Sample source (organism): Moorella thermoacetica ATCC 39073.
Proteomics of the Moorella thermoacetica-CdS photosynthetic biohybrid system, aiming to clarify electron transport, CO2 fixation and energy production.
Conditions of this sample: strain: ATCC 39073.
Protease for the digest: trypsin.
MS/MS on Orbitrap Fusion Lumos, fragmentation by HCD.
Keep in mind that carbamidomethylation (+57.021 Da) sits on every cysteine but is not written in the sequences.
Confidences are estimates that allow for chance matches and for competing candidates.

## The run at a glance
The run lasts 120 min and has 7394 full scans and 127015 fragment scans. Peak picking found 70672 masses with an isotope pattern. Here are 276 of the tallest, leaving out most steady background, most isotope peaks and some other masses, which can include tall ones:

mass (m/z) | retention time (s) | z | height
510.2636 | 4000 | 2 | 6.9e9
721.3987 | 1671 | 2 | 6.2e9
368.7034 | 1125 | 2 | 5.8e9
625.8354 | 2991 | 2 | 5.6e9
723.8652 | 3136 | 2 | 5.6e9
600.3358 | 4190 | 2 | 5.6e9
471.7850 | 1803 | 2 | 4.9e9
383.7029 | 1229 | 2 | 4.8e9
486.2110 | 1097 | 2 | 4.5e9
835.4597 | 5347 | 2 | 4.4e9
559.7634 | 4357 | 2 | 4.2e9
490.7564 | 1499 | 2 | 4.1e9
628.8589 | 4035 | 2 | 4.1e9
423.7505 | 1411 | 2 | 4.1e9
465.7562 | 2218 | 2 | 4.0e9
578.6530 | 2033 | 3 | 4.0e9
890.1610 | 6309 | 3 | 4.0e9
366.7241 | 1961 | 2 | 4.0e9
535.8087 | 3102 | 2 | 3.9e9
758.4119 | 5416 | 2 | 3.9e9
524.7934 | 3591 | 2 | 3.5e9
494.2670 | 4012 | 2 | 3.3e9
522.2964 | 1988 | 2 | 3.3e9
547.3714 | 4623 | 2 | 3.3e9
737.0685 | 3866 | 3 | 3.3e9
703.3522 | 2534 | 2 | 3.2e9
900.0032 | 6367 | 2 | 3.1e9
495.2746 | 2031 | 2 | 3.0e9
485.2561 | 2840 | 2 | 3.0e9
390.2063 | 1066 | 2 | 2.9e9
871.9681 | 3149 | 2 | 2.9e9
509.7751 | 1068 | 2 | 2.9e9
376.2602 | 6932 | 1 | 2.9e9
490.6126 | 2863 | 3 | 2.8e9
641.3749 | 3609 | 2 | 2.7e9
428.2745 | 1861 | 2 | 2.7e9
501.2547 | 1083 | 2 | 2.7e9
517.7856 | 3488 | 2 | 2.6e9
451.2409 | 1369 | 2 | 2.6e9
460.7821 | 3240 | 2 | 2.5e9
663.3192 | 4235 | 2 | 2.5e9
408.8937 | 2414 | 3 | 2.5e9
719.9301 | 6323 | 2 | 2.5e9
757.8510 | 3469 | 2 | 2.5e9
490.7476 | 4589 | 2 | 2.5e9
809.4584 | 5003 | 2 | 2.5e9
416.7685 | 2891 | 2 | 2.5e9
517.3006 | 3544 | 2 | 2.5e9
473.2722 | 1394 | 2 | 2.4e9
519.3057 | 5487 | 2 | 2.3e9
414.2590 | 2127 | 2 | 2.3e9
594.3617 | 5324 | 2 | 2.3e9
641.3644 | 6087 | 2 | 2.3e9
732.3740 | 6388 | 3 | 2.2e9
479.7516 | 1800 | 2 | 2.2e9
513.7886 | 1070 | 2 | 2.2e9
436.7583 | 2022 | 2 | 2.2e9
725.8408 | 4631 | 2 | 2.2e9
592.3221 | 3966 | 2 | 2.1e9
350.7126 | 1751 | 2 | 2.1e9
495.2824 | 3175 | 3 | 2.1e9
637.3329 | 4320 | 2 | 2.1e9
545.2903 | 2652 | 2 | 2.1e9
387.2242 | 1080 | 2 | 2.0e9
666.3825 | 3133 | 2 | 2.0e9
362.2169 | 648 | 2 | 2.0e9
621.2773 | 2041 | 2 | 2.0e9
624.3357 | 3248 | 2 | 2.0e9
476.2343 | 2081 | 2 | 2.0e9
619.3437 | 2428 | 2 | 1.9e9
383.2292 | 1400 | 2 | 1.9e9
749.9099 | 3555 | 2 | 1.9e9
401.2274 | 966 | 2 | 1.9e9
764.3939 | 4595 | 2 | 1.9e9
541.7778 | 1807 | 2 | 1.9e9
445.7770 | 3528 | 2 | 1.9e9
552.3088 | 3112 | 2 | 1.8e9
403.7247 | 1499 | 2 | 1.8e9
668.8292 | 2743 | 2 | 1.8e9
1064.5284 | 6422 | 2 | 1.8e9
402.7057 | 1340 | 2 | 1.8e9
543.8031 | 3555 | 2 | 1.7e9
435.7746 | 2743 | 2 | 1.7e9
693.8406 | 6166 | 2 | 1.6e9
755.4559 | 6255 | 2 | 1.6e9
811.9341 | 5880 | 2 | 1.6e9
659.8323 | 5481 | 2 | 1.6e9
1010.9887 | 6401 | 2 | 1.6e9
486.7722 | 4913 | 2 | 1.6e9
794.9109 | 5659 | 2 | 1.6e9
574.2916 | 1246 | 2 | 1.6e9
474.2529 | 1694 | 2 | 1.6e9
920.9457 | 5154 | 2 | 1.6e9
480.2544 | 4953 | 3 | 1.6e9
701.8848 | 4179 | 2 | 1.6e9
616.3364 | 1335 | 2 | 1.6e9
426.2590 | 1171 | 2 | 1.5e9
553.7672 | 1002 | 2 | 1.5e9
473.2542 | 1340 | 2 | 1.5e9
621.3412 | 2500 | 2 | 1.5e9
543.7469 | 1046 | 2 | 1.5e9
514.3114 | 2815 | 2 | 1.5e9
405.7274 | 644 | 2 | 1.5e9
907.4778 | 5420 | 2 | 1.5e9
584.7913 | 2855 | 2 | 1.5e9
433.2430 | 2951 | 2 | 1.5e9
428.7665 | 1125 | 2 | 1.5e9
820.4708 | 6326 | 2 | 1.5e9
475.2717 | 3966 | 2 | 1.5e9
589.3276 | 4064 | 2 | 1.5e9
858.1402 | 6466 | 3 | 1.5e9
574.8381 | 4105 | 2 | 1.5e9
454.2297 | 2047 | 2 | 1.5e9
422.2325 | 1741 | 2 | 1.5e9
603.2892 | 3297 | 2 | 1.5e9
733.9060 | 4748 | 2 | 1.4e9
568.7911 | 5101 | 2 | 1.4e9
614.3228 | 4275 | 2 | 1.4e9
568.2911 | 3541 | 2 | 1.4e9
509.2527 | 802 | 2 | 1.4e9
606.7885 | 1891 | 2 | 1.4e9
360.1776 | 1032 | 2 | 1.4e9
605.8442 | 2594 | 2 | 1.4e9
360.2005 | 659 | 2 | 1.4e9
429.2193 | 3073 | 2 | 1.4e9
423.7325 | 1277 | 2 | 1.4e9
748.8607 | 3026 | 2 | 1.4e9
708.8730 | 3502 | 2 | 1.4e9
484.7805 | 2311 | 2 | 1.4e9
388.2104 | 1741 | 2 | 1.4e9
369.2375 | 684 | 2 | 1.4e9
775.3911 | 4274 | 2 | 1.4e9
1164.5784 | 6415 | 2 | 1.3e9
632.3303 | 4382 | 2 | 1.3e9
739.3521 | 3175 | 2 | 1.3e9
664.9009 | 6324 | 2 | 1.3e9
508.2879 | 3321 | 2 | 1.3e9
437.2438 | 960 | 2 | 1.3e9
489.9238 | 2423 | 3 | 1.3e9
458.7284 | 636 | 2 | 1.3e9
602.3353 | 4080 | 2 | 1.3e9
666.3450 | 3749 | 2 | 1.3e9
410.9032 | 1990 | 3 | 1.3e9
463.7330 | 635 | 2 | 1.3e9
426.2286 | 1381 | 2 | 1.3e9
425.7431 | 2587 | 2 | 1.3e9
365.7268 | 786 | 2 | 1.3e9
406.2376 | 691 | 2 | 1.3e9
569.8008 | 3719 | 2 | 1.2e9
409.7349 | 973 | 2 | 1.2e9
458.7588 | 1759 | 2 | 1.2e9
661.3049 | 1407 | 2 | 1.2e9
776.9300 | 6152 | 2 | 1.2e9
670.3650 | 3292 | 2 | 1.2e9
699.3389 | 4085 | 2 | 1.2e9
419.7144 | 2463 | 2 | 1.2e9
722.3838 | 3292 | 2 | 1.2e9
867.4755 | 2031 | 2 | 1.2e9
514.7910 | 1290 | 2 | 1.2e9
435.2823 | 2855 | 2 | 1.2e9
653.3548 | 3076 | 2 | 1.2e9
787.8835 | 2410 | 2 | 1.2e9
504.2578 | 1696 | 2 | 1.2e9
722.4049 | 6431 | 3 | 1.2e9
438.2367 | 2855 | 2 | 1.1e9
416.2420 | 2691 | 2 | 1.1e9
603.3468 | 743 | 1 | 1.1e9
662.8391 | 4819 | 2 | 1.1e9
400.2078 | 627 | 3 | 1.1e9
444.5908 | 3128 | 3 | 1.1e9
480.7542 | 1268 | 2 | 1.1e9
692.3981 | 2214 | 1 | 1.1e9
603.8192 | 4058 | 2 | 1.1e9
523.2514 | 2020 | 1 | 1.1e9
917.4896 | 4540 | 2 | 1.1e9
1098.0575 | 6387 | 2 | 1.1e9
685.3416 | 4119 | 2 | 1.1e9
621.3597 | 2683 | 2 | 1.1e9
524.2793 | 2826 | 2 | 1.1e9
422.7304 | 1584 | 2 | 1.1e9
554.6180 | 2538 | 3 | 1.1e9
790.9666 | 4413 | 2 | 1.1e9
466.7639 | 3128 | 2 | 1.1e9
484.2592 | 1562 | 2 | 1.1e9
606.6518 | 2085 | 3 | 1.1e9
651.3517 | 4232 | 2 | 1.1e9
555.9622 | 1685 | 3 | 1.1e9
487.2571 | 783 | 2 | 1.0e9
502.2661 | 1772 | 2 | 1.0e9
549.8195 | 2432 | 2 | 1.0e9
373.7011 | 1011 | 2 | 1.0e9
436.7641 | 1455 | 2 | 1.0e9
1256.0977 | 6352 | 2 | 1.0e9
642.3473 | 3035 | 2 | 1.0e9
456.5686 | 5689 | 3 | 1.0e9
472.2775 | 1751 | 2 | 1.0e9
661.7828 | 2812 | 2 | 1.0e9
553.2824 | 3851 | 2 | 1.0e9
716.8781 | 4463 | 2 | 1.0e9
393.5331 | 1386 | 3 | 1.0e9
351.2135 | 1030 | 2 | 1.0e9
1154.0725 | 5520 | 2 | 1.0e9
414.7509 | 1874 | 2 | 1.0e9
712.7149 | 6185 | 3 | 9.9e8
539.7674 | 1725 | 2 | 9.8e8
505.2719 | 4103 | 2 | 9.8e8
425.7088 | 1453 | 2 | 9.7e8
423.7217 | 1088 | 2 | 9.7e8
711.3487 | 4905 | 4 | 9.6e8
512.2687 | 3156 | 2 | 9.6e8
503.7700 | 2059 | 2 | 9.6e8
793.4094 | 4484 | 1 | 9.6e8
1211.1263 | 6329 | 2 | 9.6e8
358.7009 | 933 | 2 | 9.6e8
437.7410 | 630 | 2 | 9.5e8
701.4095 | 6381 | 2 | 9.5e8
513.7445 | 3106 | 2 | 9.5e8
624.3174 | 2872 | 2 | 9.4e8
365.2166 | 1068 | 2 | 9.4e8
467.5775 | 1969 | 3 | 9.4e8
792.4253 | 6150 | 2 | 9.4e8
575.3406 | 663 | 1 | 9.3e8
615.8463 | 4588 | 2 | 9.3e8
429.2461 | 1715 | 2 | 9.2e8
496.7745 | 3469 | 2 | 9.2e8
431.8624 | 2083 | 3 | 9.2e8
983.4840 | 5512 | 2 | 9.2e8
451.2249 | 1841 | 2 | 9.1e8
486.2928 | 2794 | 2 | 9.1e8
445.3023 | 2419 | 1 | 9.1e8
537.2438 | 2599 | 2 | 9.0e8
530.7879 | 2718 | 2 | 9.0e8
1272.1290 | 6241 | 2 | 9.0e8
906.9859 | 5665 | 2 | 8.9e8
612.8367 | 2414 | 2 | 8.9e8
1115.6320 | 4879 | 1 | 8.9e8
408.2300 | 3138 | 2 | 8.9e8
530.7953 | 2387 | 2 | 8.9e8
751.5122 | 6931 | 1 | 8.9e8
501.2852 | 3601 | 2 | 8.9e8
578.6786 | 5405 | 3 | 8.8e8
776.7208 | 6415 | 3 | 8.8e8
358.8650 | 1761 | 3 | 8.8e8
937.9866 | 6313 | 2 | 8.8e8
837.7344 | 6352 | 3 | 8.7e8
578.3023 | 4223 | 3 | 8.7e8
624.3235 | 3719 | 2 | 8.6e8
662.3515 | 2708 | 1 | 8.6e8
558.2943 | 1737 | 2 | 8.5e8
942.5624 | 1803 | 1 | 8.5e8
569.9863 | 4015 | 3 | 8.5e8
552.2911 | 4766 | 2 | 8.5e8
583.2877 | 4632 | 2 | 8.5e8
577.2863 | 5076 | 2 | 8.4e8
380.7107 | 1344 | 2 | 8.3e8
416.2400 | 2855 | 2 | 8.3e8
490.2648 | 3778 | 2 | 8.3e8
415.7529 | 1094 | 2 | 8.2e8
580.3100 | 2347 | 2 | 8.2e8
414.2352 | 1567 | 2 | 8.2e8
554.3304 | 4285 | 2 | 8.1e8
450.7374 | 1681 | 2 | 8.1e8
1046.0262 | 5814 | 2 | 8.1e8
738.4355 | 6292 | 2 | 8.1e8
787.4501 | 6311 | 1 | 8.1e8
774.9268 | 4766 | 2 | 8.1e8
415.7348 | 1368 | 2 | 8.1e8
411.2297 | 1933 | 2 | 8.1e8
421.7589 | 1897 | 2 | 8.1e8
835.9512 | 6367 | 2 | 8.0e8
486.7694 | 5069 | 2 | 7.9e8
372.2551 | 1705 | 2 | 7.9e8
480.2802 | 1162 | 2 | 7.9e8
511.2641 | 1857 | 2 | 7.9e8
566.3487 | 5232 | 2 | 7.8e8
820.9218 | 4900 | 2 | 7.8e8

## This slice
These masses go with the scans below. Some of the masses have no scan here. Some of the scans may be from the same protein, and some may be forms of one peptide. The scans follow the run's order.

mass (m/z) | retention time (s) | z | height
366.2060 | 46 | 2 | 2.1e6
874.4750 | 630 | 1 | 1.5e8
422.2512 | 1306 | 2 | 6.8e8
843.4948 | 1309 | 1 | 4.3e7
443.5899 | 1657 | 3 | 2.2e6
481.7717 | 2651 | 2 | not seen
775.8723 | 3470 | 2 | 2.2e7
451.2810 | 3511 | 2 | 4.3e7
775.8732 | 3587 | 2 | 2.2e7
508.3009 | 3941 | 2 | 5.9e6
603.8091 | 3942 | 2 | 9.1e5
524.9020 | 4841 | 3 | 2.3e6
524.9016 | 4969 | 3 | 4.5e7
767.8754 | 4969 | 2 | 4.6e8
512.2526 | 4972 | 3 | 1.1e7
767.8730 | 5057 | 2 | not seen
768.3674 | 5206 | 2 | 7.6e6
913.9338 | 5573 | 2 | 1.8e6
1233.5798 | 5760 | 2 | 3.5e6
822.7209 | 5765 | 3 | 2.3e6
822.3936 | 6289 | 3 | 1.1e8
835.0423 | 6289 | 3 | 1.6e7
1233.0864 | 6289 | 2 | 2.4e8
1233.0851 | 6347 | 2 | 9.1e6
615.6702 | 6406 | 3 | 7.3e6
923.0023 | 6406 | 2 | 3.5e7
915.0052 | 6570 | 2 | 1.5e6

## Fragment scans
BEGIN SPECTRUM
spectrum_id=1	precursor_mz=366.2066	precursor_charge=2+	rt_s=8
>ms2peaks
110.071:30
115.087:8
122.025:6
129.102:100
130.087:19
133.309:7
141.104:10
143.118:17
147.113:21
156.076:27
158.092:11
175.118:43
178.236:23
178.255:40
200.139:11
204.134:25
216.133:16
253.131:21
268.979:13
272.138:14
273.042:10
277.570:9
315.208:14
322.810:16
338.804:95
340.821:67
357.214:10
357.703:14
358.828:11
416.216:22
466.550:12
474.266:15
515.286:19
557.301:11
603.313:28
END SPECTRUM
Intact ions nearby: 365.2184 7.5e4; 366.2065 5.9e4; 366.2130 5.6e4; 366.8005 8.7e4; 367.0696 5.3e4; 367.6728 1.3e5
Proposed sequence: SKVPDGK via the M+1 peak
How sure: 0.90
Close rivals: nothing close
From: SLH domain-containing protein (Moth_0188, Q2RM16)
Peaks accounted for: 129.102: y(1)-H2O+ | 130.087: y(1)-NH3+ | 147.113: y(1)+ | 204.134: y(2)+ | 216.133: b(2)+ | 315.208: b(3)+ | 416.216: y(4)+ | 515.286: y(5)+

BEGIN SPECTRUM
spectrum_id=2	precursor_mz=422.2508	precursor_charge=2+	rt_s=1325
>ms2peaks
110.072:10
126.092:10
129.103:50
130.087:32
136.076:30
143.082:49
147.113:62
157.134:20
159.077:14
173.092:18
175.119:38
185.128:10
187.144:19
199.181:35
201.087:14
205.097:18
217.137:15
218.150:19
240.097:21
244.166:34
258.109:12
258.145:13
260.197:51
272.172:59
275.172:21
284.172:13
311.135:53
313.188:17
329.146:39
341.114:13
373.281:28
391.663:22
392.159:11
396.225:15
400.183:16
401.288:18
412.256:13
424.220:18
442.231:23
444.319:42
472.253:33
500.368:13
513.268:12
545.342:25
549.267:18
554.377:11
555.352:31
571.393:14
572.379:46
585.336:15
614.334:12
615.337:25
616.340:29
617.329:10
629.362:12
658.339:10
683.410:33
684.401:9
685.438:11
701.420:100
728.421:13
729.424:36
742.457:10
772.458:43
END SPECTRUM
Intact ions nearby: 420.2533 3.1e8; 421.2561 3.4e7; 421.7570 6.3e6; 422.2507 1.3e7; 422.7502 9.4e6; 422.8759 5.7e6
Proposed sequence: AAEQALLK
How sure: 0.99
Close rivals: nothing close
From: SLH domain-containing protein (Moth_0188, Q2RM16)
Peaks accounted for: 129.103: y(1)-H2O+ | 130.087: y(1)-NH3+ | 143.082: b(2)+ | 147.113: y(1)+ | 260.197: y(2)+ | 311.135: int AEQ-H2O | 313.188: int QAL | 329.146: int AEQ | 373.281: y(3)+ | 400.183: b(4)+ | 442.231: int EQAL | 444.319: y(4)+ | 555.352: y(5)-NH3+ | 572.379: y(5)+ | 683.410: y(6)-H2O+ | 701.420: y(6)+ | 772.458: y(7)+

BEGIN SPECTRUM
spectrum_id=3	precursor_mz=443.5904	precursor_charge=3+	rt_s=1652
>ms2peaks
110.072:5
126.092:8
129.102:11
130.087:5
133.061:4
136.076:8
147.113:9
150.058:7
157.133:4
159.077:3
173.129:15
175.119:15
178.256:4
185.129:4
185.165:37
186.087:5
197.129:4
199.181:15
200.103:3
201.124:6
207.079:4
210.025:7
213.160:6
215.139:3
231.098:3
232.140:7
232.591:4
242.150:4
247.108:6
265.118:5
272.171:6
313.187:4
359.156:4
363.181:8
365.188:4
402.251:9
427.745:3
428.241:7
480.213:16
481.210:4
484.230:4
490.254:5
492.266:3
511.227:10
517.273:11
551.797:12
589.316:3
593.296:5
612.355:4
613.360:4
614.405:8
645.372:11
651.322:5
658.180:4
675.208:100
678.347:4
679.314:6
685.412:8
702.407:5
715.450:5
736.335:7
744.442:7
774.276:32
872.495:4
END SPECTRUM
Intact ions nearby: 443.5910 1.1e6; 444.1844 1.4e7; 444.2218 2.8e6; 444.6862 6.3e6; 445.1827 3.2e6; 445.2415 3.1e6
Proposed sequence: LITEQVKN[Deamidated]NLR
How sure: 0.95
Close rivals: nothing close
From: SLH domain-containing protein (Moth_0188, Q2RM16)
Peaks accounted for: 175.119: y(1)+ | 199.181: a(2)+ | 402.251: y(3)+ | 428.241: y(7)-NH3++ | 492.266: y(8)-H2O++ | 517.273: y(4)+ | 551.797: y(9)++ | 645.372: y(5)+ | 744.442: y(6)+ | 872.495: y(7)+

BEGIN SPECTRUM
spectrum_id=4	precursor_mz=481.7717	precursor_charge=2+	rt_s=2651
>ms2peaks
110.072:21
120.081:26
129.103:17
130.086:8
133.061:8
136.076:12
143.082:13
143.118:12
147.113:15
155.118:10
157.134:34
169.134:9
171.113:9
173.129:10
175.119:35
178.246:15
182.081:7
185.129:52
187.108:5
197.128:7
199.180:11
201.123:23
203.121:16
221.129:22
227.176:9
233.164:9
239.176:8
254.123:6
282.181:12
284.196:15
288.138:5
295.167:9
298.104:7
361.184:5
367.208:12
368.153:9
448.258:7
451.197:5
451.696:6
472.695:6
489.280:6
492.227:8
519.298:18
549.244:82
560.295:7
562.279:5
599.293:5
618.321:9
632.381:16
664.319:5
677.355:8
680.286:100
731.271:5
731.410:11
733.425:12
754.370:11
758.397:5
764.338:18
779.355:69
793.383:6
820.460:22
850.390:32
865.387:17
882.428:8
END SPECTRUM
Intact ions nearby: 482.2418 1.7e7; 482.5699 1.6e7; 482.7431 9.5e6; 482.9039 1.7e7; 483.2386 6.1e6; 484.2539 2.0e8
Proposed sequence: AASTLAGMIK
How sure: 0.90
Close rivals: nothing close
From: SLH domain-containing protein (Moth_0188, Q2RM16)
Peaks accounted for: 129.103: y(1)-H2O+ | 130.086: y(1)-NH3+ | 143.082: b(2)+ | 147.113: y(1)+ | 448.258: y(4)+ | 519.298: y(5)+ | 632.381: y(6)+ | 733.425: y(7)+ | 820.460: y(8)+

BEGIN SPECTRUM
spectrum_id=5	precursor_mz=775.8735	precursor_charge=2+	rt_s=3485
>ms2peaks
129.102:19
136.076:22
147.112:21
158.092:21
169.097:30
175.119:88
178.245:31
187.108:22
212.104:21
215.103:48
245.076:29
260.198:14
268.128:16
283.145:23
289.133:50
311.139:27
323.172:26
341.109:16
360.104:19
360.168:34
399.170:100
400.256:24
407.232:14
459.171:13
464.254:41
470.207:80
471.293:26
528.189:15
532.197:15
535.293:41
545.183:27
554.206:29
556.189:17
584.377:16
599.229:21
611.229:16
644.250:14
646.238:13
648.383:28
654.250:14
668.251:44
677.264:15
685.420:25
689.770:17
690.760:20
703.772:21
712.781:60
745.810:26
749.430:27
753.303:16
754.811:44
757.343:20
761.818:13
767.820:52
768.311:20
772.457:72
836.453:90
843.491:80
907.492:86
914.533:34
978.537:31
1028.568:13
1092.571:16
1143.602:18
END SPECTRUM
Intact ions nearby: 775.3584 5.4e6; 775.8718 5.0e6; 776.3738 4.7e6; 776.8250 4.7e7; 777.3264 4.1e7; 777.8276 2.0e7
Proposed sequence: VDEDNAASTLAGM[Oxidation]IK
How sure: 0.99
Close rivals: nothing close
From: SLH domain-containing protein (Moth_0188, Q2RM16)
Peaks accounted for: 129.102: y(1)-H2O+ | 147.112: y(1)+ | 187.108: a(2)+ | 215.103: b(2)+ | 260.198: y(2)+ | 360.104: int DED | 400.256: y(4)-CH4SO+ | 407.232: y(3)+ | 459.171: b(4)+ | 464.254: y(4)+ | 471.293: y(5)-CH4SO+ | 535.293: y(5)+ | 556.189: b(5)-NH3+ | 584.377: y(6)-CH4SO+ | 644.250: b(6)+ | 648.383: y(6)+ | 685.420: y(7)-CH4SO+ | 749.430: y(7)+ | 772.457: y(8)-CH4SO+ | 836.453: y(8)+ | 843.491: y(9)-CH4SO+ | 907.492: y(9)+ | 914.533: y(10)-CH4SO+ | 978.537: y(10)+ | 1028.568: y(11)-CH4SO+ | 1092.571: y(11)+ | 1143.602: y(12)-CH4SO+

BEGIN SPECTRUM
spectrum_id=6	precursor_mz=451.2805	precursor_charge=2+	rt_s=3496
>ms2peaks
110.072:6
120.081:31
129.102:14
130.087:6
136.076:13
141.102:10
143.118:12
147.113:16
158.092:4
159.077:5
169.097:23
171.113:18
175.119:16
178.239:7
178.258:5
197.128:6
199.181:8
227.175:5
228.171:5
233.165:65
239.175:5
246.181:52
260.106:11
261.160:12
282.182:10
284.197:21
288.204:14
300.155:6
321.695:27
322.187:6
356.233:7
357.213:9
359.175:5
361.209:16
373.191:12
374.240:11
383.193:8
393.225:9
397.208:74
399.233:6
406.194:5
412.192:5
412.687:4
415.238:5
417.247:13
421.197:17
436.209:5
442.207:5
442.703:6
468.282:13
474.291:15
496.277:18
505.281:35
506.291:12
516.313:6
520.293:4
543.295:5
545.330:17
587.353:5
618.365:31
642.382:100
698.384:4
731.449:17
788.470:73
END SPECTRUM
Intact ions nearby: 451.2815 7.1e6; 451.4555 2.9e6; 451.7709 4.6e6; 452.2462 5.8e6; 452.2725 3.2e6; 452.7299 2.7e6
Proposed sequence: IGLLMQVK
How sure: 0.99
Close rivals: nothing close
From: SLH domain-containing protein (Moth_0188, Q2RM16)
Peaks accounted for: 129.102: y(1)-H2O+ | 130.087: y(1)-NH3+ | 143.118: a(2)+ | 147.113: y(1)+ | 171.113: b(2)+ | 228.171: y(2)-H2O+ | 246.181: y(2)+ | 284.197: b(3)+ | 357.213: y(3)-NH3+ | 359.175: int MQV | 373.191: int LMQ | 374.240: y(3)+ | 415.238: int GLLM | 505.281: y(4)+ | 618.365: y(5)+ | 731.449: y(6)+ | 788.470: y(7)+

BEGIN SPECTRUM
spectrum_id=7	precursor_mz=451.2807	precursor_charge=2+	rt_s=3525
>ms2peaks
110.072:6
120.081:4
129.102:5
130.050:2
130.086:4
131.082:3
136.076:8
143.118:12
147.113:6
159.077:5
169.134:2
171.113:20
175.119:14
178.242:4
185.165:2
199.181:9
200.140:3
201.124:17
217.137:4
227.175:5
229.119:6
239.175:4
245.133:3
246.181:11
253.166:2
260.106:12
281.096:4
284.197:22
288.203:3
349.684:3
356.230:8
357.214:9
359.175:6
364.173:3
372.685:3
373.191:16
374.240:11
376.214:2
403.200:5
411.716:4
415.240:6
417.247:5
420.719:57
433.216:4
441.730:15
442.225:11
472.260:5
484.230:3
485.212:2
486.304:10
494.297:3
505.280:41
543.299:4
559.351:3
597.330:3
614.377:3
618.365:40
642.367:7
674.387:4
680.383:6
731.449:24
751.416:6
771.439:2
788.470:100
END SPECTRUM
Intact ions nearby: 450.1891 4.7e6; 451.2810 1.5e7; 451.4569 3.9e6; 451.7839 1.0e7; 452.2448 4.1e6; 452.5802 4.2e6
Same precursor as scan 6 and at about the same time. The peaks in common include that scan's b(3)+, y(1)+, y(2)+, y(3)+, y(4)+, y(5)+, y(6)+ and y(7)+.
Proposed sequence: IGLLMQVK
How sure: 0.99
Close rivals: nothing close
From: SLH domain-containing protein (Moth_0188, Q2RM16)
Peaks accounted for: 129.102: y(1)-H2O+ | 130.086: y(1)-NH3+ | 143.118: a(2)+ | 147.113: y(1)+ | 171.113: b(2)+ | 199.181: int LL-CO | 217.137: int LM-CO | 227.175: int LL | 245.133: int LM | 246.181: y(2)+ | 260.106: int MQ | 284.197: b(3)+ | 356.230: y(3)-H2O+ | 357.214: y(3)-NH3+ | 359.175: int MQV | 373.191: int LMQ | 374.240: y(3)+ | 415.240: int GLLM | 472.260: int LMQV | 505.280: y(4)+ | 618.365: y(5)+ | 731.449: y(6)+ | 771.439: y(7)-NH3+ | 788.470: y(7)+

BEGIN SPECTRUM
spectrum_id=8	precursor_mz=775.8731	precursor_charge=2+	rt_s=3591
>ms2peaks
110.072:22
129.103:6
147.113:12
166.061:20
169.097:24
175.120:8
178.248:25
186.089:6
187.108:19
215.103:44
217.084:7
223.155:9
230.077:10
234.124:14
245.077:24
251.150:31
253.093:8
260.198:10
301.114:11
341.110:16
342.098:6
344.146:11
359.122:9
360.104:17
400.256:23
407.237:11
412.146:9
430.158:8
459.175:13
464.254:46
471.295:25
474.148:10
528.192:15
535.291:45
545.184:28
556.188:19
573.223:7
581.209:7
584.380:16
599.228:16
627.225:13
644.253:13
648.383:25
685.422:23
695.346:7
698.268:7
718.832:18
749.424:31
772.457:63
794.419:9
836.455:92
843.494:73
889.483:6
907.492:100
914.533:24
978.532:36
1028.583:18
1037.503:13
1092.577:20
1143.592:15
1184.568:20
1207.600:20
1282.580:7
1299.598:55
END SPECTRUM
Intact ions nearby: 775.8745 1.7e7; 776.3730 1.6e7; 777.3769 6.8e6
Same precursor as scan 5, but 2 min later. The peaks in common include that scan's y(4)+, y(5)+, y(6)+, y(7)+, y(8)+, y(9)+, y(10)+ and y(11)+.
Proposed sequence: VDEDNAASTLAGM[Oxidation]IK
How sure: 0.99
Close rivals: nothing close
From: SLH domain-containing protein (Moth_0188, Q2RM16)
Peaks accounted for: 129.103: y(1)-H2O+ | 147.113: y(1)+ | 186.089: int NA | 187.108: a(2)+ | 215.103: b(2)+ | 217.084: int DE-CO | 230.077: int DN | 245.077: int DE | 260.198: y(2)+ | 301.114: int DNA | 341.110: int EDN-H2O | 344.146: b(3)+ | 359.122: int EDN | 360.104: int DED | 400.256: y(4)-CH4SO+ | 407.237: y(3)+ | 430.158: int EDNA | 459.175: b(4)+ | 464.254: y(4)+ | 471.295: y(5)-CH4SO+ | 474.148: int DEDN | 535.291: y(5)+ | 556.188: b(5)-NH3+ | 573.223: b(5)+ | 584.380: y(6)-CH4SO+ | 627.225: b(6)-NH3+ | 644.253: b(6)+ | 648.383: y(6)+ | 685.422: y(7)-CH4SO+ | 698.268: b(7)-NH3+ | 749.424: y(7)+ | 772.457: y(8)-CH4SO+ | 836.455: y(8)+ | 843.494: y(9)-CH4SO+ | 889.483: y(9)-H2O+ | 907.492: y(9)+ | 914.533: y(10)-CH4SO+ | 978.532: y(10)+ | 1028.583: y(11)-CH4SO+ | 1092.577: y(11)+ | 1207.600: y(12)+

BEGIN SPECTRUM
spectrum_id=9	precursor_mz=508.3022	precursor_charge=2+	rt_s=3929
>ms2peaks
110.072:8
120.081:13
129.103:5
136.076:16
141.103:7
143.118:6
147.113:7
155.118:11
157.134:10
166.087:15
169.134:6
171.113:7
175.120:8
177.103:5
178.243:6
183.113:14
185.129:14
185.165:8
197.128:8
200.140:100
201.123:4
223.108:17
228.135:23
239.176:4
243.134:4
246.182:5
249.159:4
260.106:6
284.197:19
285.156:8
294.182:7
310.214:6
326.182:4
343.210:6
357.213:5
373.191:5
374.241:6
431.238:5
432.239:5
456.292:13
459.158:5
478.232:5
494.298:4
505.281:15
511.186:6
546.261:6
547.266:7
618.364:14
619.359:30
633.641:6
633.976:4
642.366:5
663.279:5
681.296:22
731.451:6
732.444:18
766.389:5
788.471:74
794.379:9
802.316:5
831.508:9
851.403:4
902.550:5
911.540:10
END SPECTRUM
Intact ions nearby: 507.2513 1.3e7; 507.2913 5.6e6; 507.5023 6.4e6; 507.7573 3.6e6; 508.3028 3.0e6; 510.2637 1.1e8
Relative to scan 7, this peptide measures about 114.04 Da heavier. Shared peaks include scan 7's y(1)+, y(2)+, y(3)+, y(4)+, y(5)+, y(6)+ and y(7)+. Moved by the same mass: that scan's b(2)+ to 285.156 (b(3)+ here).
Proposed sequence: NIGLLMQVK
How sure: 0.99
Close rivals: nothing close
From: SLH domain-containing protein (Moth_0188, Q2RM16)
Peaks accounted for: 129.103: y(1)-H2O+ | 147.113: y(1)+ | 200.140: a(2)+ | 228.135: b(2)+ | 246.182: y(2)+ | 284.197: int IGL | 285.156: b(3)+ | 357.213: y(3)-NH3+ | 373.191: int LMQ | 374.241: y(3)+ | 494.298: b(5)-NH3+ | 505.281: y(4)+ | 618.364: y(5)+ | 642.366: b(6)+ | 731.451: y(6)+ | 788.471: y(7)+

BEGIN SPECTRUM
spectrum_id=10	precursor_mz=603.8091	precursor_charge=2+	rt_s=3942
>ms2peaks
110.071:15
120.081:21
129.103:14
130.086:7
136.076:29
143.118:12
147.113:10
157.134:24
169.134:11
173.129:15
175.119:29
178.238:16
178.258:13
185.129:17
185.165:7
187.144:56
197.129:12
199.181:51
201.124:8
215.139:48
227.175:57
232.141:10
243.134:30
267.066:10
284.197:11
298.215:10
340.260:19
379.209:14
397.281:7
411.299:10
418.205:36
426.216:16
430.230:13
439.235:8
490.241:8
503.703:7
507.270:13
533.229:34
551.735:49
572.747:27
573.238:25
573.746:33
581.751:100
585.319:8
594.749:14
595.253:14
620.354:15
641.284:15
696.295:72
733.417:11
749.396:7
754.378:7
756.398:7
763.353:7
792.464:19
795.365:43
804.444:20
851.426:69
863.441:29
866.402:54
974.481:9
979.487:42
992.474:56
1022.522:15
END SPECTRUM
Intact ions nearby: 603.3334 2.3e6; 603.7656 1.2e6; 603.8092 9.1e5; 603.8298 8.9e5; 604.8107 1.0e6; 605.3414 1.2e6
Proposed sequence: TLENELQGFR
How sure: 0.99
Close rivals: nothing close
From: SLH domain-containing protein (Moth_0188, Q2RM16)
Peaks accounted for: 120.081: F immonium | 175.119: y(1)+ | 187.144: a(2)+ | 197.129: b(2)-H2O+ | 215.139: b(2)+ | 379.209: y(3)+ | 490.241: y(4)-NH3+ | 507.270: y(4)+ | 620.354: y(5)+ | 749.396: y(6)+ | 863.441: y(7)+ | 974.481: y(8)-H2O+ | 992.474: y(8)+

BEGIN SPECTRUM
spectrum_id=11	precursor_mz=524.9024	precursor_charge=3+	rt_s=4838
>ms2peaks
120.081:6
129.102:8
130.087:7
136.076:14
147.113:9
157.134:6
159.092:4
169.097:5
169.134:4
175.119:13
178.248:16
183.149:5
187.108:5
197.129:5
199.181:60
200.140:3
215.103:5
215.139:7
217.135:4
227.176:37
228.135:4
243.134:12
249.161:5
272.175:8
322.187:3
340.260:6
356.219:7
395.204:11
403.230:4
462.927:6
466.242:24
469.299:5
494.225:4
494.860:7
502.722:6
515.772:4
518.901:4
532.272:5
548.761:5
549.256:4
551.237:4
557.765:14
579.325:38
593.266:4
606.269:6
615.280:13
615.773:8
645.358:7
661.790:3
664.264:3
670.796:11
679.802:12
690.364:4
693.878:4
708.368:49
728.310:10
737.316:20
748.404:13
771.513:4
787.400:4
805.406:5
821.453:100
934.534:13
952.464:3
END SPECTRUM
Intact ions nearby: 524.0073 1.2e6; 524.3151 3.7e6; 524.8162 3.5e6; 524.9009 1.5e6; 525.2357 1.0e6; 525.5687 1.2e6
Proposed sequence: unknown

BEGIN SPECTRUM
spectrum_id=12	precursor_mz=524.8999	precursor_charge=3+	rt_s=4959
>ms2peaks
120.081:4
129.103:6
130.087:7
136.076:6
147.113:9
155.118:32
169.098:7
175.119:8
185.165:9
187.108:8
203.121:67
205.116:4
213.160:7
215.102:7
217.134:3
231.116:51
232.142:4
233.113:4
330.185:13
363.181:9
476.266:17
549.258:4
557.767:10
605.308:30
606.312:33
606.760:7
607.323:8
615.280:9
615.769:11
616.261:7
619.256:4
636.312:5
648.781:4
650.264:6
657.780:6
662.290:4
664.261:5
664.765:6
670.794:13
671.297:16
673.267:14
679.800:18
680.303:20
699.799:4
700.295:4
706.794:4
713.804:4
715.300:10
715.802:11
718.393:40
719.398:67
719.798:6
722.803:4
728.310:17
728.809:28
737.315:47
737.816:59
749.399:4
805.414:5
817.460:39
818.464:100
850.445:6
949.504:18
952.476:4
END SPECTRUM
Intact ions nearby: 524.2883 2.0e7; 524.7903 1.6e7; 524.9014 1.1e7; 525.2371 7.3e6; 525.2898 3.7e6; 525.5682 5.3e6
Proposed sequence: none found

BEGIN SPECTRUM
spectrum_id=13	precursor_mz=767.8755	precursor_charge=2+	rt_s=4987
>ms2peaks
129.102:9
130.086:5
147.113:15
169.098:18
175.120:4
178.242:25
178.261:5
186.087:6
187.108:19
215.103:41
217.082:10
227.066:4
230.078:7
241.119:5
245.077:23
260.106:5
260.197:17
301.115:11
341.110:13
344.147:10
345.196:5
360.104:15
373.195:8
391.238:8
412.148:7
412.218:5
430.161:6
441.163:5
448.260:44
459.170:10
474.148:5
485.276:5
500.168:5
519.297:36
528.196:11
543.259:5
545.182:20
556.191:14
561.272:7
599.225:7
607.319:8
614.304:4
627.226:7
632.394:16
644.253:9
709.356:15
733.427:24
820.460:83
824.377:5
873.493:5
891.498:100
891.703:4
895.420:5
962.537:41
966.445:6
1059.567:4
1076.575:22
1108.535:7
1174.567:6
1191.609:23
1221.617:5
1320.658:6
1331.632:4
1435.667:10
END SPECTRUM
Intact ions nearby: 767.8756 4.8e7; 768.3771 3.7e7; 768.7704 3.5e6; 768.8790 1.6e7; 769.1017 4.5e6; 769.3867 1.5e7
Compared with scan 8, this peptide measures about 16.00 Da lighter. Shared peaks include that scan's b(2)+, b(3)+, b(4)+, b(6)+, y(1)+ and y(2)+. Shifted by that mass: that scan's y(3)+ to 391.238, y(4)+ to 448.260, y(5)+ to 519.297, y(7)+ to 733.427, y(8)+ to 820.460.
Proposed sequence: VDEDNAASTLAGMIK
How sure: 0.99
Close rivals: nothing close
From: SLH domain-containing protein (Moth_0188, Q2RM16)
Peaks accounted for: 129.102: y(1)-H2O+ | 130.086: y(1)-NH3+ | 147.113: y(1)+ | 186.087: int NA | 187.108: a(2)+ | 215.103: b(2)+ | 217.082: int DE-CO | 227.066: int DE-H2O | 230.078: int DN | 245.077: int DE | 260.106: int AGM | 260.197: y(2)+ | 301.115: int DNA | 344.147: b(3)+ | 360.104: int DED | 391.238: y(3)+ | 441.163: b(4)-H2O+ | 448.260: y(4)+ | 459.170: b(4)+ | 474.148: int DEDN | 519.297: y(5)+ | 556.191: b(5)-NH3+ | 627.226: b(6)-NH3+ | 644.253: b(6)+ | 733.427: y(7)+ | 820.460: y(8)+ | 873.493: y(9)-H2O+ | 891.498: y(9)+ | 962.537: y(10)+ | 1076.575: y(11)+ | 1174.567: y(12)-NH3+ | 1191.609: y(12)+ | 1320.658: y(13)+ | 1435.667: y(14)+

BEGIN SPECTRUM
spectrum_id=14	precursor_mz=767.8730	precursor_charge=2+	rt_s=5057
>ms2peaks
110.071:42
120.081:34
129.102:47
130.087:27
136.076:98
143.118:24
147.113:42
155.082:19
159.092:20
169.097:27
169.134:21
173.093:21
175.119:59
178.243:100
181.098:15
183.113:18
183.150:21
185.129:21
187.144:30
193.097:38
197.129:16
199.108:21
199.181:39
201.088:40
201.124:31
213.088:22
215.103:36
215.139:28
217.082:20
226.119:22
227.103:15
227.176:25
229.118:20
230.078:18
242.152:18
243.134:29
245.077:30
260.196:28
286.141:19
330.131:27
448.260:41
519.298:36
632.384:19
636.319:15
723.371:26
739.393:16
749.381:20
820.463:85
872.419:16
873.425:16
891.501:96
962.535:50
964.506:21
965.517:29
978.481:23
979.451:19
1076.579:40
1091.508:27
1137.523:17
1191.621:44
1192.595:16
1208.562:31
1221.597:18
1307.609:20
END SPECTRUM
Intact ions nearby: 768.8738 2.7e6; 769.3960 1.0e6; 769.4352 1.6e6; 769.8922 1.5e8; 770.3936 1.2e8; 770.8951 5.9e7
The same precursor as scan 13. Recurring here: scan 13's y(2)+, y(4)+, y(5)+, y(8)+, y(9)+, y(10)+, y(11)+ and y(12)+.
Proposed sequence: VDEDNAASTLAGMIK
How sure: 0.99
Close rivals: nothing close
From: SLH domain-containing protein (Moth_0188, Q2RM16)
Peaks accounted for: 129.102: y(1)-H2O+ | 130.087: y(1)-NH3+ | 147.113: y(1)+ | 215.103: b(2)+ | 242.152: int LAG | 260.196: y(2)+ | 448.260: y(4)+ | 519.298: y(5)+ | 632.384: y(6)+ | 820.463: y(8)+ | 891.501: y(9)+ | 962.535: y(10)+ | 1076.579: y(11)+ | 1191.621: y(12)+

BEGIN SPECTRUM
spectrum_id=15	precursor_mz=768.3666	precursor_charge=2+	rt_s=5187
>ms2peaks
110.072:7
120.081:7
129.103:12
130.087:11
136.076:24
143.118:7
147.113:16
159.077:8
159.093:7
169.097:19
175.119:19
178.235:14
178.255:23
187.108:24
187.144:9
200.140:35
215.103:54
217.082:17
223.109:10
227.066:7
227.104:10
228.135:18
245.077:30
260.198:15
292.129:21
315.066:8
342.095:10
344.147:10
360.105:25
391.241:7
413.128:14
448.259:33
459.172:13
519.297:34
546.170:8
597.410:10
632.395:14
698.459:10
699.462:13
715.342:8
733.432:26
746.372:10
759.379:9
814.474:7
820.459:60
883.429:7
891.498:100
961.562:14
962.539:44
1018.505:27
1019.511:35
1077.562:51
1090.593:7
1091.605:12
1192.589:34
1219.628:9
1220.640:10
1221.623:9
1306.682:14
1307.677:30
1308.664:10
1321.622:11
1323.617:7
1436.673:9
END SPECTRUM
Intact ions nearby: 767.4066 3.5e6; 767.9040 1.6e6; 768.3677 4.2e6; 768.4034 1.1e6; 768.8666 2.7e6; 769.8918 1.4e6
Relative to scan 13, the neutral mass is about 0.98 Da heavier. Shared peaks include scan 13's y(2)+, y(3)+, y(4)+, y(5)+, y(7)+, y(8)+, y(9)+ and y(10)+. Moved by the same mass: scan 13's y(11)+ to 1077.562, y(12)+ to 1192.589, y(13)+ to 1321.622, y(14)+ to 1436.673.
Proposed sequence: VDEDN[Deamidated]AASTLAGMIK
How sure: 0.99
Close rivals: nothing close
From: SLH domain-containing protein (Moth_0188, Q2RM16)
Peaks accounted for: 129.103: y(1)-H2O+ | 130.087: y(1)-NH3+ | 147.113: y(1)+ | 159.077: int AS | 187.108: a(2)+ | 215.103: b(2)+ | 217.082: int DE-CO | 227.066: int DE-H2O | 245.077: int DE | 260.198: y(2)+ | 342.095: int DED-H2O | 344.147: b(3)+ | 360.105: int DED | 391.241: y(3)+ | 448.259: y(4)+ | 459.172: b(4)+ | 519.297: y(5)+ | 733.432: y(7)+ | 820.459: y(8)+ | 891.498: y(9)+ | 962.539: y(10)+ | 1077.562: y(11)+ | 1192.589: y(12)+ | 1321.622: y(13)+ | 1436.673: y(14)+

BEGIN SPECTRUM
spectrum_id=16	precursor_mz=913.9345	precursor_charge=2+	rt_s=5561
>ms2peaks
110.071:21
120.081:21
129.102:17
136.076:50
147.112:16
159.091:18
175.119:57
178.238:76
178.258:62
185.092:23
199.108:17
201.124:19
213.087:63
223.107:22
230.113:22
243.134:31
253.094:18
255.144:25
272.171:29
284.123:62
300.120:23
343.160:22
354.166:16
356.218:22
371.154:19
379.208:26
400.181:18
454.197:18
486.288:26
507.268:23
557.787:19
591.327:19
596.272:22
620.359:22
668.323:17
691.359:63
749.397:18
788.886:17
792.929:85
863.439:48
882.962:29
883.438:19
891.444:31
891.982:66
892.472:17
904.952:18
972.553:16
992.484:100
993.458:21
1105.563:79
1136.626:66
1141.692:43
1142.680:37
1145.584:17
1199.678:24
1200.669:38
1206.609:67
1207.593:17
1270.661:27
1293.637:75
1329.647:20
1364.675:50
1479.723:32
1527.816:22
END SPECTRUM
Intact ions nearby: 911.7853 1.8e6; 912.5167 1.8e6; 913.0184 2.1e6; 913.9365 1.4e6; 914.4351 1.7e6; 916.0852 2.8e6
Compared with scan 10, the neutral mass is about 620.25 Da heavier. The peaks in common include scan 10's y(1)+, y(3)+, y(4)+, y(5)+, y(6)+, y(7)+ and y(8)+.
Proposed sequence: YSPDASTLENELQGFR
How sure: 0.99
Close rivals: nothing close
From: SLH domain-containing protein (Moth_0188, Q2RM16)
Peaks accounted for: 120.081: F immonium | 136.076: Y immonium | 175.119: y(1)+ | 223.107: a(2)+ | 284.123: int PDA | 300.120: int SPD | 371.154: int SPDA | 379.208: y(3)+ | 507.268: y(4)+ | 620.359: y(5)+ | 749.397: y(6)+ | 788.886: y(14)++ | 863.439: y(7)+ | 992.484: y(8)+ | 1105.563: y(9)+ | 1206.609: y(10)+ | 1293.637: y(11)+ | 1364.675: y(12)+ | 1479.723: y(13)+

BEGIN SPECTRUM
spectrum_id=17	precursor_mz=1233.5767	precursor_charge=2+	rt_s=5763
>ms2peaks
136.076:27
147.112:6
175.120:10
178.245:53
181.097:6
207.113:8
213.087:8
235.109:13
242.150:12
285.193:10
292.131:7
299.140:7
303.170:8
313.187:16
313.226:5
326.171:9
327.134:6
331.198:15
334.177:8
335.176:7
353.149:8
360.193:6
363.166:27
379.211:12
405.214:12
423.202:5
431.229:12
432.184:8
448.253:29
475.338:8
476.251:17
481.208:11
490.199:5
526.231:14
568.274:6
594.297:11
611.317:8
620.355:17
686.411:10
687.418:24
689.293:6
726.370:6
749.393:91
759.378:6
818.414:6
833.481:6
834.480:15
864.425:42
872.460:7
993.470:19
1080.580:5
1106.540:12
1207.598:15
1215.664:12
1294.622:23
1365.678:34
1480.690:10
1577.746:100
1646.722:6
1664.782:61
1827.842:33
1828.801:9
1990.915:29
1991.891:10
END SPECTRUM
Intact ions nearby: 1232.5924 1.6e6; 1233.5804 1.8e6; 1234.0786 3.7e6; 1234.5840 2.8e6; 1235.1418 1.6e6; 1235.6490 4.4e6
Compared with scan 16, this peptide measures about 639.28 Da heavier. The peaks in common include scan 16's y(1)+, y(3)+, y(5)+ and y(6)+.
Proposed sequence: YAAGIYYSPDASTLEN[Deamidated]ELQGFR
How sure: 0.98
Close rivals: nothing close
From: SLH domain-containing protein (Moth_0188, Q2RM16)
Peaks accounted for: 136.076: Y immonium | 175.120: y(1)+ | 207.113: a(2)+ | 213.087: int PD | 235.109: b(2)+ | 242.150: int LQ | 299.140: int YY-CO | 313.187: int AAGI | 327.134: int YY | 334.177: int GIY | 363.166: b(4)+ | 379.211: y(3)+ | 405.214: int AGIY | 448.253: a(5)+ | 476.251: b(5)+ | 620.355: y(5)+ | 749.393: y(6)+ | 864.425: y(7)+ | 993.470: y(8)+ | 1106.540: y(9)+ | 1207.598: y(10)+ | 1294.622: y(11)+ | 1365.678: y(12)+ | 1480.690: y(13)+ | 1577.746: y(14)+ | 1664.782: y(15)+ | 1827.842: y(16)+ | 1828.801: b(17)-H2O+ | 1990.915: y(17)+

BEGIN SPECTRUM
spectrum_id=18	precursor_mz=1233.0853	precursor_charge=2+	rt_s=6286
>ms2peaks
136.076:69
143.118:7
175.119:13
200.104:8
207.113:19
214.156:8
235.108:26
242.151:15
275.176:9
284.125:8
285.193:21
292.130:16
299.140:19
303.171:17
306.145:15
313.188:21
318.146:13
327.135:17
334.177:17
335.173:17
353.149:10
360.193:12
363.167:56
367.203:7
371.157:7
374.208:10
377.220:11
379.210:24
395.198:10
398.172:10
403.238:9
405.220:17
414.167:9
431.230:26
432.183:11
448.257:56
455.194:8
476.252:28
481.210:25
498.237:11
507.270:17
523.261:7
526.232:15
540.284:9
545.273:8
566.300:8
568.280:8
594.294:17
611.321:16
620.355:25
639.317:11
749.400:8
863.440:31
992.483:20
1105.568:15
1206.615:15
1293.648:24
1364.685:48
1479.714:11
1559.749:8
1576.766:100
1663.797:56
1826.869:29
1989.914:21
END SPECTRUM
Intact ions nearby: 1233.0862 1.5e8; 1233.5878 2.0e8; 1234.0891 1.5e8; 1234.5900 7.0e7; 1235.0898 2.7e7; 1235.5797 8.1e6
Compared with scan 17, this peptide measures about 0.98 Da lighter. The peaks in common include scan 17's b(2)+, b(4)+, b(5)+, y(1)+, y(3)+, y(5)+ and y(6)+. Shifted by that mass: that scan's y(7)+ to 863.440, y(8)+ to 992.483, y(9)+ to 1105.568, y(10)+ to 1206.615, y(11)+ to 1293.648.
Proposed sequence: YAAGIYYSPDASTLENELQGFR
How sure: 0.99
Close rivals: nothing close
From: SLH domain-containing protein (Moth_0188, Q2RM16)
Peaks accounted for: 136.076: Y immonium | 175.119: y(1)+ | 200.104: int AAG | 207.113: a(2)+ | 214.156: int LQ-CO | 235.108: b(2)+ | 242.151: int LQ | 284.125: int PDA | 299.140: int YY-CO | 306.145: b(3)+ | 313.188: int AAGI | 327.135: int YY | 334.177: int GIY | 335.173: a(4)+ | 363.167: b(4)+ | 371.157: int SPDA | 379.210: y(3)+ | 414.167: int YYS | 448.257: a(5)+ | 476.252: b(5)+ | 507.270: y(4)+ | 611.321: a(6)+ | 620.355: y(5)+ | 639.317: b(6)+ | 749.400: y(6)+ | 863.440: y(7)+ | 992.483: y(8)+ | 1105.568: y(9)+ | 1206.615: y(10)+ | 1293.648: y(11)+ | 1364.685: y(12)+ | 1479.714: y(13)+ | 1559.749: y(14)-NH3+ | 1576.766: y(14)+ | 1663.797: y(15)+ | 1826.869: y(16)+ | 1989.914: y(17)+

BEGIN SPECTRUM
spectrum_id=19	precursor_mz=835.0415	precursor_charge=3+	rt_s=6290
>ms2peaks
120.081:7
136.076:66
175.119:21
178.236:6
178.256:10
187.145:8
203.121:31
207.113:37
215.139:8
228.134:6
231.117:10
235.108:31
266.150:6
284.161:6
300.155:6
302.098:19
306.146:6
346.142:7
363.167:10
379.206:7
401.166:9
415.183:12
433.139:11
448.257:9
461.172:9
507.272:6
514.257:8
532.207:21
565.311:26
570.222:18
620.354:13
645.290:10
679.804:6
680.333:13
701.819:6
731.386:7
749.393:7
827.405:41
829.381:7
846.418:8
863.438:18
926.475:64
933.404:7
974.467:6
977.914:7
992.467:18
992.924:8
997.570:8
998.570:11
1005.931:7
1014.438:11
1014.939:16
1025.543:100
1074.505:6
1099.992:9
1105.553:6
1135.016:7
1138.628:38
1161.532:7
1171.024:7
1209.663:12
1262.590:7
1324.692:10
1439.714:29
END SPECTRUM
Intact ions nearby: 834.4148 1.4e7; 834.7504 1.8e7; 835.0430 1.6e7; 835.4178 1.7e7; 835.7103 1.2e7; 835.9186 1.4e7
Against scan 18, this peptide measures about 37.95 Da heavier. Shared peaks include scan 18's y(1)+, y(3)+, y(4)+, y(5)+, y(6)+, y(7)+, y(8)+ and y(9)+.
Proposed sequence: YAAGIYYSPDASTLENELQGFR + a calcium ion in place of two protons (+37.947 Da) (site open)
How sure: 0.90
Close rivals: nothing close
From: SLH domain-containing protein (Moth_0188, Q2RM16)
Peaks accounted for: 120.081: F immonium | 136.076: Y immonium | 175.119: y(1)+ | 207.113: a(2)+ | 235.108: b(2)+ | 306.146: b(3)+ | 363.167: b(4)+ | 379.206: y(3)+ | 507.272: y(4)+ | 620.354: y(5)+ | 731.386: y(6)-H2O+ | 749.393: y(6)+ | 829.381: precursor-NH3+++ | 846.418: y(7)-NH3+ | 863.438: y(7)+ | 974.467: y(8)-H2O+ | 992.467: y(8)+ | 1005.931: y(17)-NH3++ | 1014.438: y(17)++ | 1014.939: y(17)++ M+1 | 1105.553: y(9)+ | 1135.016: y(20)++ | 1161.532: y(21)-H2O++

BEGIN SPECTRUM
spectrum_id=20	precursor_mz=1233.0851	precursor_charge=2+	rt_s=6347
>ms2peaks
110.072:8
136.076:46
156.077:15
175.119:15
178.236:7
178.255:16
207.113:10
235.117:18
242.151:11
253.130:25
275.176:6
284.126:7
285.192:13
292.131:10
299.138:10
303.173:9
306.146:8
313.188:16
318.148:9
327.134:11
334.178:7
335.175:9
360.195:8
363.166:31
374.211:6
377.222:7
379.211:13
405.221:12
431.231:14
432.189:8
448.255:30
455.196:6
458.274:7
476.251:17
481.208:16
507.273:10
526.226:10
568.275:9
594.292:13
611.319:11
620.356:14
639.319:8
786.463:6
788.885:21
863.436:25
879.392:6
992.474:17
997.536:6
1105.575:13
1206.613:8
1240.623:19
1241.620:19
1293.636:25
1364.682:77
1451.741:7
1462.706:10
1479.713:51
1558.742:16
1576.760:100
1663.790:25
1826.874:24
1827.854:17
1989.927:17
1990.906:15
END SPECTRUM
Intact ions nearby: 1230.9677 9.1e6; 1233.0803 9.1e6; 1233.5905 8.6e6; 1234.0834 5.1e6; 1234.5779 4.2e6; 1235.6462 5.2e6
Same precursor as scan 18. Recurring here: that scan's y(10)+, y(11)+, y(12)+, y(13)+, y(14)+, y(15)+, y(16)+ and y(17)+.
Proposed sequence: YAAGIYYSPDASTLENELQGFR
How sure: 0.99
Close rivals: nothing close
From: SLH domain-containing protein (Moth_0188, Q2RM16)
Peaks accounted for: 136.076: Y immonium | 175.119: y(1)+ | 207.113: a(2)+ | 242.151: int LQ | 284.126: int PDA | 299.138: int YY-CO | 306.146: b(3)+ | 313.188: int AAGI | 327.134: int YY | 334.178: int GIY | 335.175: a(4)+ | 363.166: b(4)+ | 379.211: y(3)+ | 448.255: a(5)+ | 476.251: b(5)+ | 507.273: y(4)+ | 611.319: a(6)+ | 620.356: y(5)+ | 639.319: b(6)+ | 788.885: y(14)++ | 863.436: y(7)+ | 992.474: y(8)+ | 1105.575: y(9)+ | 1206.613: y(10)+ | 1293.636: y(11)+ | 1364.682: y(12)+ | 1462.706: y(13)-NH3+ | 1479.713: y(13)+ | 1558.742: y(14)-H2O+ | 1576.760: y(14)+ | 1663.790: y(15)+ | 1826.874: y(16)+ | 1989.927: y(17)+

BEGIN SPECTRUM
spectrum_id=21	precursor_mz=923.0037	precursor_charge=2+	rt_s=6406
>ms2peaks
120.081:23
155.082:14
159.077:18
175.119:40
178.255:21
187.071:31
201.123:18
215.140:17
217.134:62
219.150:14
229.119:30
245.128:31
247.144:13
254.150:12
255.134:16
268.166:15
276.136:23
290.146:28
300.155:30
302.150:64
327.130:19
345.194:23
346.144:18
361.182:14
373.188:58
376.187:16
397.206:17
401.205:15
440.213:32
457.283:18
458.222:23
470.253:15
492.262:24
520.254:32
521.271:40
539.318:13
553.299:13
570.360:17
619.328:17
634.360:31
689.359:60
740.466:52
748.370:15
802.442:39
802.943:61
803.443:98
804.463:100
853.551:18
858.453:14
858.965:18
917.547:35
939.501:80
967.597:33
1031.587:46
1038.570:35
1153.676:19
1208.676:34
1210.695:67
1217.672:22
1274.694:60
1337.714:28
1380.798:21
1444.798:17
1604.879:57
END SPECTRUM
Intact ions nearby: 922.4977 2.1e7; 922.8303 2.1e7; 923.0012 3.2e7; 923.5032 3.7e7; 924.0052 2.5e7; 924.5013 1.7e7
Proposed sequence: DALTGLGWNIGLLM[Oxidation]QVK
How sure: 0.99
Close rivals: nothing close
From: SLH domain-containing protein (Moth_0188, Q2RM16)
Peaks accounted for: 159.077: a(2)+ | 187.071: b(2)+ | 300.155: b(3)+ | 401.205: b(4)+ | 440.213: b(5)-H2O+ | 458.222: b(5)+ | 521.271: y(4)+ | 553.299: b(6)-H2O+ | 570.360: y(5)-CH4SO+ | 634.360: y(5)+ | 740.466: y(7)-CH4SO+ | 804.463: y(7)+ | 853.551: y(8)-CH4SO+ | 917.547: y(8)+ | 967.597: y(9)-CH4SO+ | 1031.587: y(9)+ | 1153.676: y(10)-CH4SO+ | 1210.695: y(11)-CH4SO+ | 1217.672: y(10)+ | 1274.694: y(11)+ | 1380.798: y(13)-CH4SO+ | 1444.798: y(13)+
Apparently also in the isolation window: LAPFGAFVEVEPGIEGLVHISQLADR, 3+, precursor 922.15. Ions: 175.119: y(1)+ | 290.146: y(2)+ | 361.182: y(3)+ | 689.359: y(6)+ | 802.442: y(7)+ | 803.443: b(8)+ | 939.501: y(8)+ | 1038.570: y(9)+ | 1208.676: y(11)+ | 1337.714: y(12)+ | 1604.879: y(15)+

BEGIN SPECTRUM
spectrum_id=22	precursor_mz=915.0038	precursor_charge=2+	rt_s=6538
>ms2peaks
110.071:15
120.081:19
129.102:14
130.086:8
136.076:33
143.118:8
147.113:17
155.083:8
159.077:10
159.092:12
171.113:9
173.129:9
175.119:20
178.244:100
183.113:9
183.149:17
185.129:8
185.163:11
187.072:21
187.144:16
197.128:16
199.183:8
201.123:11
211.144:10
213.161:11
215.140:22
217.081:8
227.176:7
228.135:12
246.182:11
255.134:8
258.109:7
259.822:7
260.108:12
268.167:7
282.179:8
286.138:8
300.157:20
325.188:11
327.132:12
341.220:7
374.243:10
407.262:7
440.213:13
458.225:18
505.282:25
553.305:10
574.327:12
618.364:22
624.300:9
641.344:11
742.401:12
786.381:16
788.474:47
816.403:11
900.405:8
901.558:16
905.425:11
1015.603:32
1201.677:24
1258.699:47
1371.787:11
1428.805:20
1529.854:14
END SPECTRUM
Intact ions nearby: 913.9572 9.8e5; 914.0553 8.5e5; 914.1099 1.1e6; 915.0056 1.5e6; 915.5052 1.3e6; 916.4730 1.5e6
Relative to scan 21, this peptide measures about 16.00 Da lighter. Shared peaks include that scan's b(2)+, b(3)+ and b(5)+. Shifted by that mass: that scan's y(4)+ to 505.282, y(5)+ to 618.364, y(7)+ to 788.474, y(8)+ to 901.558, y(9)+ to 1015.603.
Proposed sequence: DALTGLGWNIGLLMQVK
How sure: 0.99
Close rivals: nothing close
From: SLH domain-containing protein (Moth_0188, Q2RM16)
Peaks accounted for: 129.102: y(1)-H2O+ | 130.086: y(1)-NH3+ | 143.118: int GL-CO | 147.113: y(1)+ | 159.077: a(2)+ | 159.092: W immonium | 171.113: int GL | 185.129: int AL | 187.072: b(2)+ | 187.144: int LT-CO | 197.128: int LT-H2O | 199.183: int LL-CO | 215.140: int LT | 227.176: int LL | 228.135: int NI | 246.182: y(2)+ | 260.108: int MQ | 300.157: b(3)+ | 374.243: y(3)+ | 440.213: b(5)-H2O+ | 458.225: b(5)+ | 505.282: y(4)+ | 553.305: b(6)-H2O+ | 618.364: y(5)+ | 788.474: y(7)+ | 901.558: y(8)+ | 1015.603: y(9)+ | 1201.677: y(10)+ | 1258.699: y(11)+ | 1371.787: y(12)+ | 1428.805: y(13)+ | 1529.854: y(14)+

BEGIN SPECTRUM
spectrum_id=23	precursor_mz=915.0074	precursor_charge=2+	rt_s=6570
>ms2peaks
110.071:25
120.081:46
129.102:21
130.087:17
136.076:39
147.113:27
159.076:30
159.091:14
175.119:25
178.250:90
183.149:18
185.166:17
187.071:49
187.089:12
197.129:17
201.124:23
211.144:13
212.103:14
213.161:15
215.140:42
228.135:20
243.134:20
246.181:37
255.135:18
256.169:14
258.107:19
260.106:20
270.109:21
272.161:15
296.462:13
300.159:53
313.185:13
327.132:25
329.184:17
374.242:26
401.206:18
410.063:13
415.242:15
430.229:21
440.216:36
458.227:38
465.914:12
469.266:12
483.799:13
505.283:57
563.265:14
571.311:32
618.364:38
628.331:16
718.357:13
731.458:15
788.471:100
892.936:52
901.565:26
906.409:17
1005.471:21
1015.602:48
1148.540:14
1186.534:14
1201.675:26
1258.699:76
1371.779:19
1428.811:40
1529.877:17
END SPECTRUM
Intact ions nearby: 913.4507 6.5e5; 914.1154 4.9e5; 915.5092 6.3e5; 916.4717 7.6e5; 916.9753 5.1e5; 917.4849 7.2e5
The same precursor as scan 22. Shared peaks include that scan's y(7)+, y(8)+, y(9)+, y(10)+, y(11)+, y(12)+, y(13)+ and y(14)+.
Proposed sequence: DALTGLGWNIGLLMQVK
How sure: 0.99
Close rivals: nothing close
From: SLH domain-containing protein (Moth_0188, Q2RM16)
Peaks accounted for: 129.102: y(1)-H2O+ | 130.087: y(1)-NH3+ | 147.113: y(1)+ | 159.076: a(2)+ | 159.091: W immonium | 187.071: b(2)+ | 197.129: int LT-H2O | 215.140: int LT | 228.135: int NI | 246.181: y(2)+ | 260.106: int MQ | 272.161: a(3)+ | 300.159: b(3)+ | 329.184: int TGLG | 374.242: y(3)+ | 401.206: b(4)+ | 415.242: int GLLM | 430.229: a(5)+ | 440.216: b(5)-H2O+ | 458.227: b(5)+ | 505.283: y(4)+ | 571.311: b(6)+ | 618.364: y(5)+ | 628.331: b(7)+ | 731.458: y(6)+ | 788.471: y(7)+ | 901.565: y(8)+ | 1015.602: y(9)+ | 1201.675: y(10)+ | 1258.699: y(11)+ | 1371.779: y(12)+ | 1428.811: y(13)+ | 1529.877: y(14)+

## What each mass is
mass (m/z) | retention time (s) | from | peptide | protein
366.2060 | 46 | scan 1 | SKVPDGK via the M+1 peak | SLH domain-containing protein (Q2RM16)
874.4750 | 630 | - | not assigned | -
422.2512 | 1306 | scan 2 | AAEQALLK | SLH domain-containing protein (Q2RM16)
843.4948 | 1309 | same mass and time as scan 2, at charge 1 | AAEQALLK | SLH domain-containing protein (Q2RM16)
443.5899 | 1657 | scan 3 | LITEQVKN[Deamidated]NLR | SLH domain-containing protein (Q2RM16)
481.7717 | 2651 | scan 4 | AASTLAGMIK | SLH domain-containing protein (Q2RM16)
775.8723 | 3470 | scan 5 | VDEDNAASTLAGM[Oxidation]IK | SLH domain-containing protein (Q2RM16)
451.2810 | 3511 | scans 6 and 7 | IGLLMQVK | SLH domain-containing protein (Q2RM16)
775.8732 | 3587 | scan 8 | VDEDNAASTLAGM[Oxidation]IK | SLH domain-containing protein (Q2RM16)
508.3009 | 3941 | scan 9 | NIGLLMQVK | SLH domain-containing protein (Q2RM16)
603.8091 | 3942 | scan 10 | TLENELQGFR | SLH domain-containing protein (Q2RM16)
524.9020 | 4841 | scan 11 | not assigned | -
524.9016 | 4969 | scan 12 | not assigned | -
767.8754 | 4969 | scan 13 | VDEDNAASTLAGMIK | SLH domain-containing protein (Q2RM16)
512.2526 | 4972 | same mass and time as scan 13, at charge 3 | VDEDNAASTLAGMIK | SLH domain-containing protein (Q2RM16)
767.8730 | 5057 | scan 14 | VDEDNAASTLAGMIK | SLH domain-containing protein (Q2RM16)
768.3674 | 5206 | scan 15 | VDEDN[Deamidated]AASTLAGMIK | SLH domain-containing protein (Q2RM16)
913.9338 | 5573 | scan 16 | YSPDASTLENELQGFR | SLH domain-containing protein (Q2RM16)
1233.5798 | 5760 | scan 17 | YAAGIYYSPDASTLEN[Deamidated]ELQGFR | SLH domain-containing protein (Q2RM16)
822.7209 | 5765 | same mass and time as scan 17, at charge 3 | YAAGIYYSPDASTLEN[Deamidated]ELQGFR | SLH domain-containing protein (Q2RM16)
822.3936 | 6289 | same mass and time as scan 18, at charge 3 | YAAGIYYSPDASTLENELQGFR | SLH domain-containing protein (Q2RM16)
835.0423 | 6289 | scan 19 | YAAGIYYSPDASTLENELQGFR plus a calcium ion in place of two protons (+37.947 Da), site not determined | SLH domain-containing protein (Q2RM16)
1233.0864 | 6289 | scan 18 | YAAGIYYSPDASTLENELQGFR | SLH domain-containing protein (Q2RM16)
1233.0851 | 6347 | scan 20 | YAAGIYYSPDASTLENELQGFR | SLH domain-containing protein (Q2RM16)
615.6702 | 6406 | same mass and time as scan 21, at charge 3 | DALTGLGWNIGLLM[Oxidation]QVK | SLH domain-containing protein (Q2RM16)
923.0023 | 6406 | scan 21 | DALTGLGWNIGLLM[Oxidation]QVK | SLH domain-containing protein (Q2RM16)
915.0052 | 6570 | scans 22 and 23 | DALTGLGWNIGLLMQVK | SLH domain-containing protein (Q2RM16)

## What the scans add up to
- Scans 1, 2, 3, 4, 5, 6, 7, 8, 9, 10, 13, 14, 15, 16, 17, 18, 19, 20, 21, 22 and 23: 11 peptides of SLH domain-containing protein (Moth_0188, Q2RM16). These scans cover residues 83-130, 206-222 and 227-241 of its 756 residues.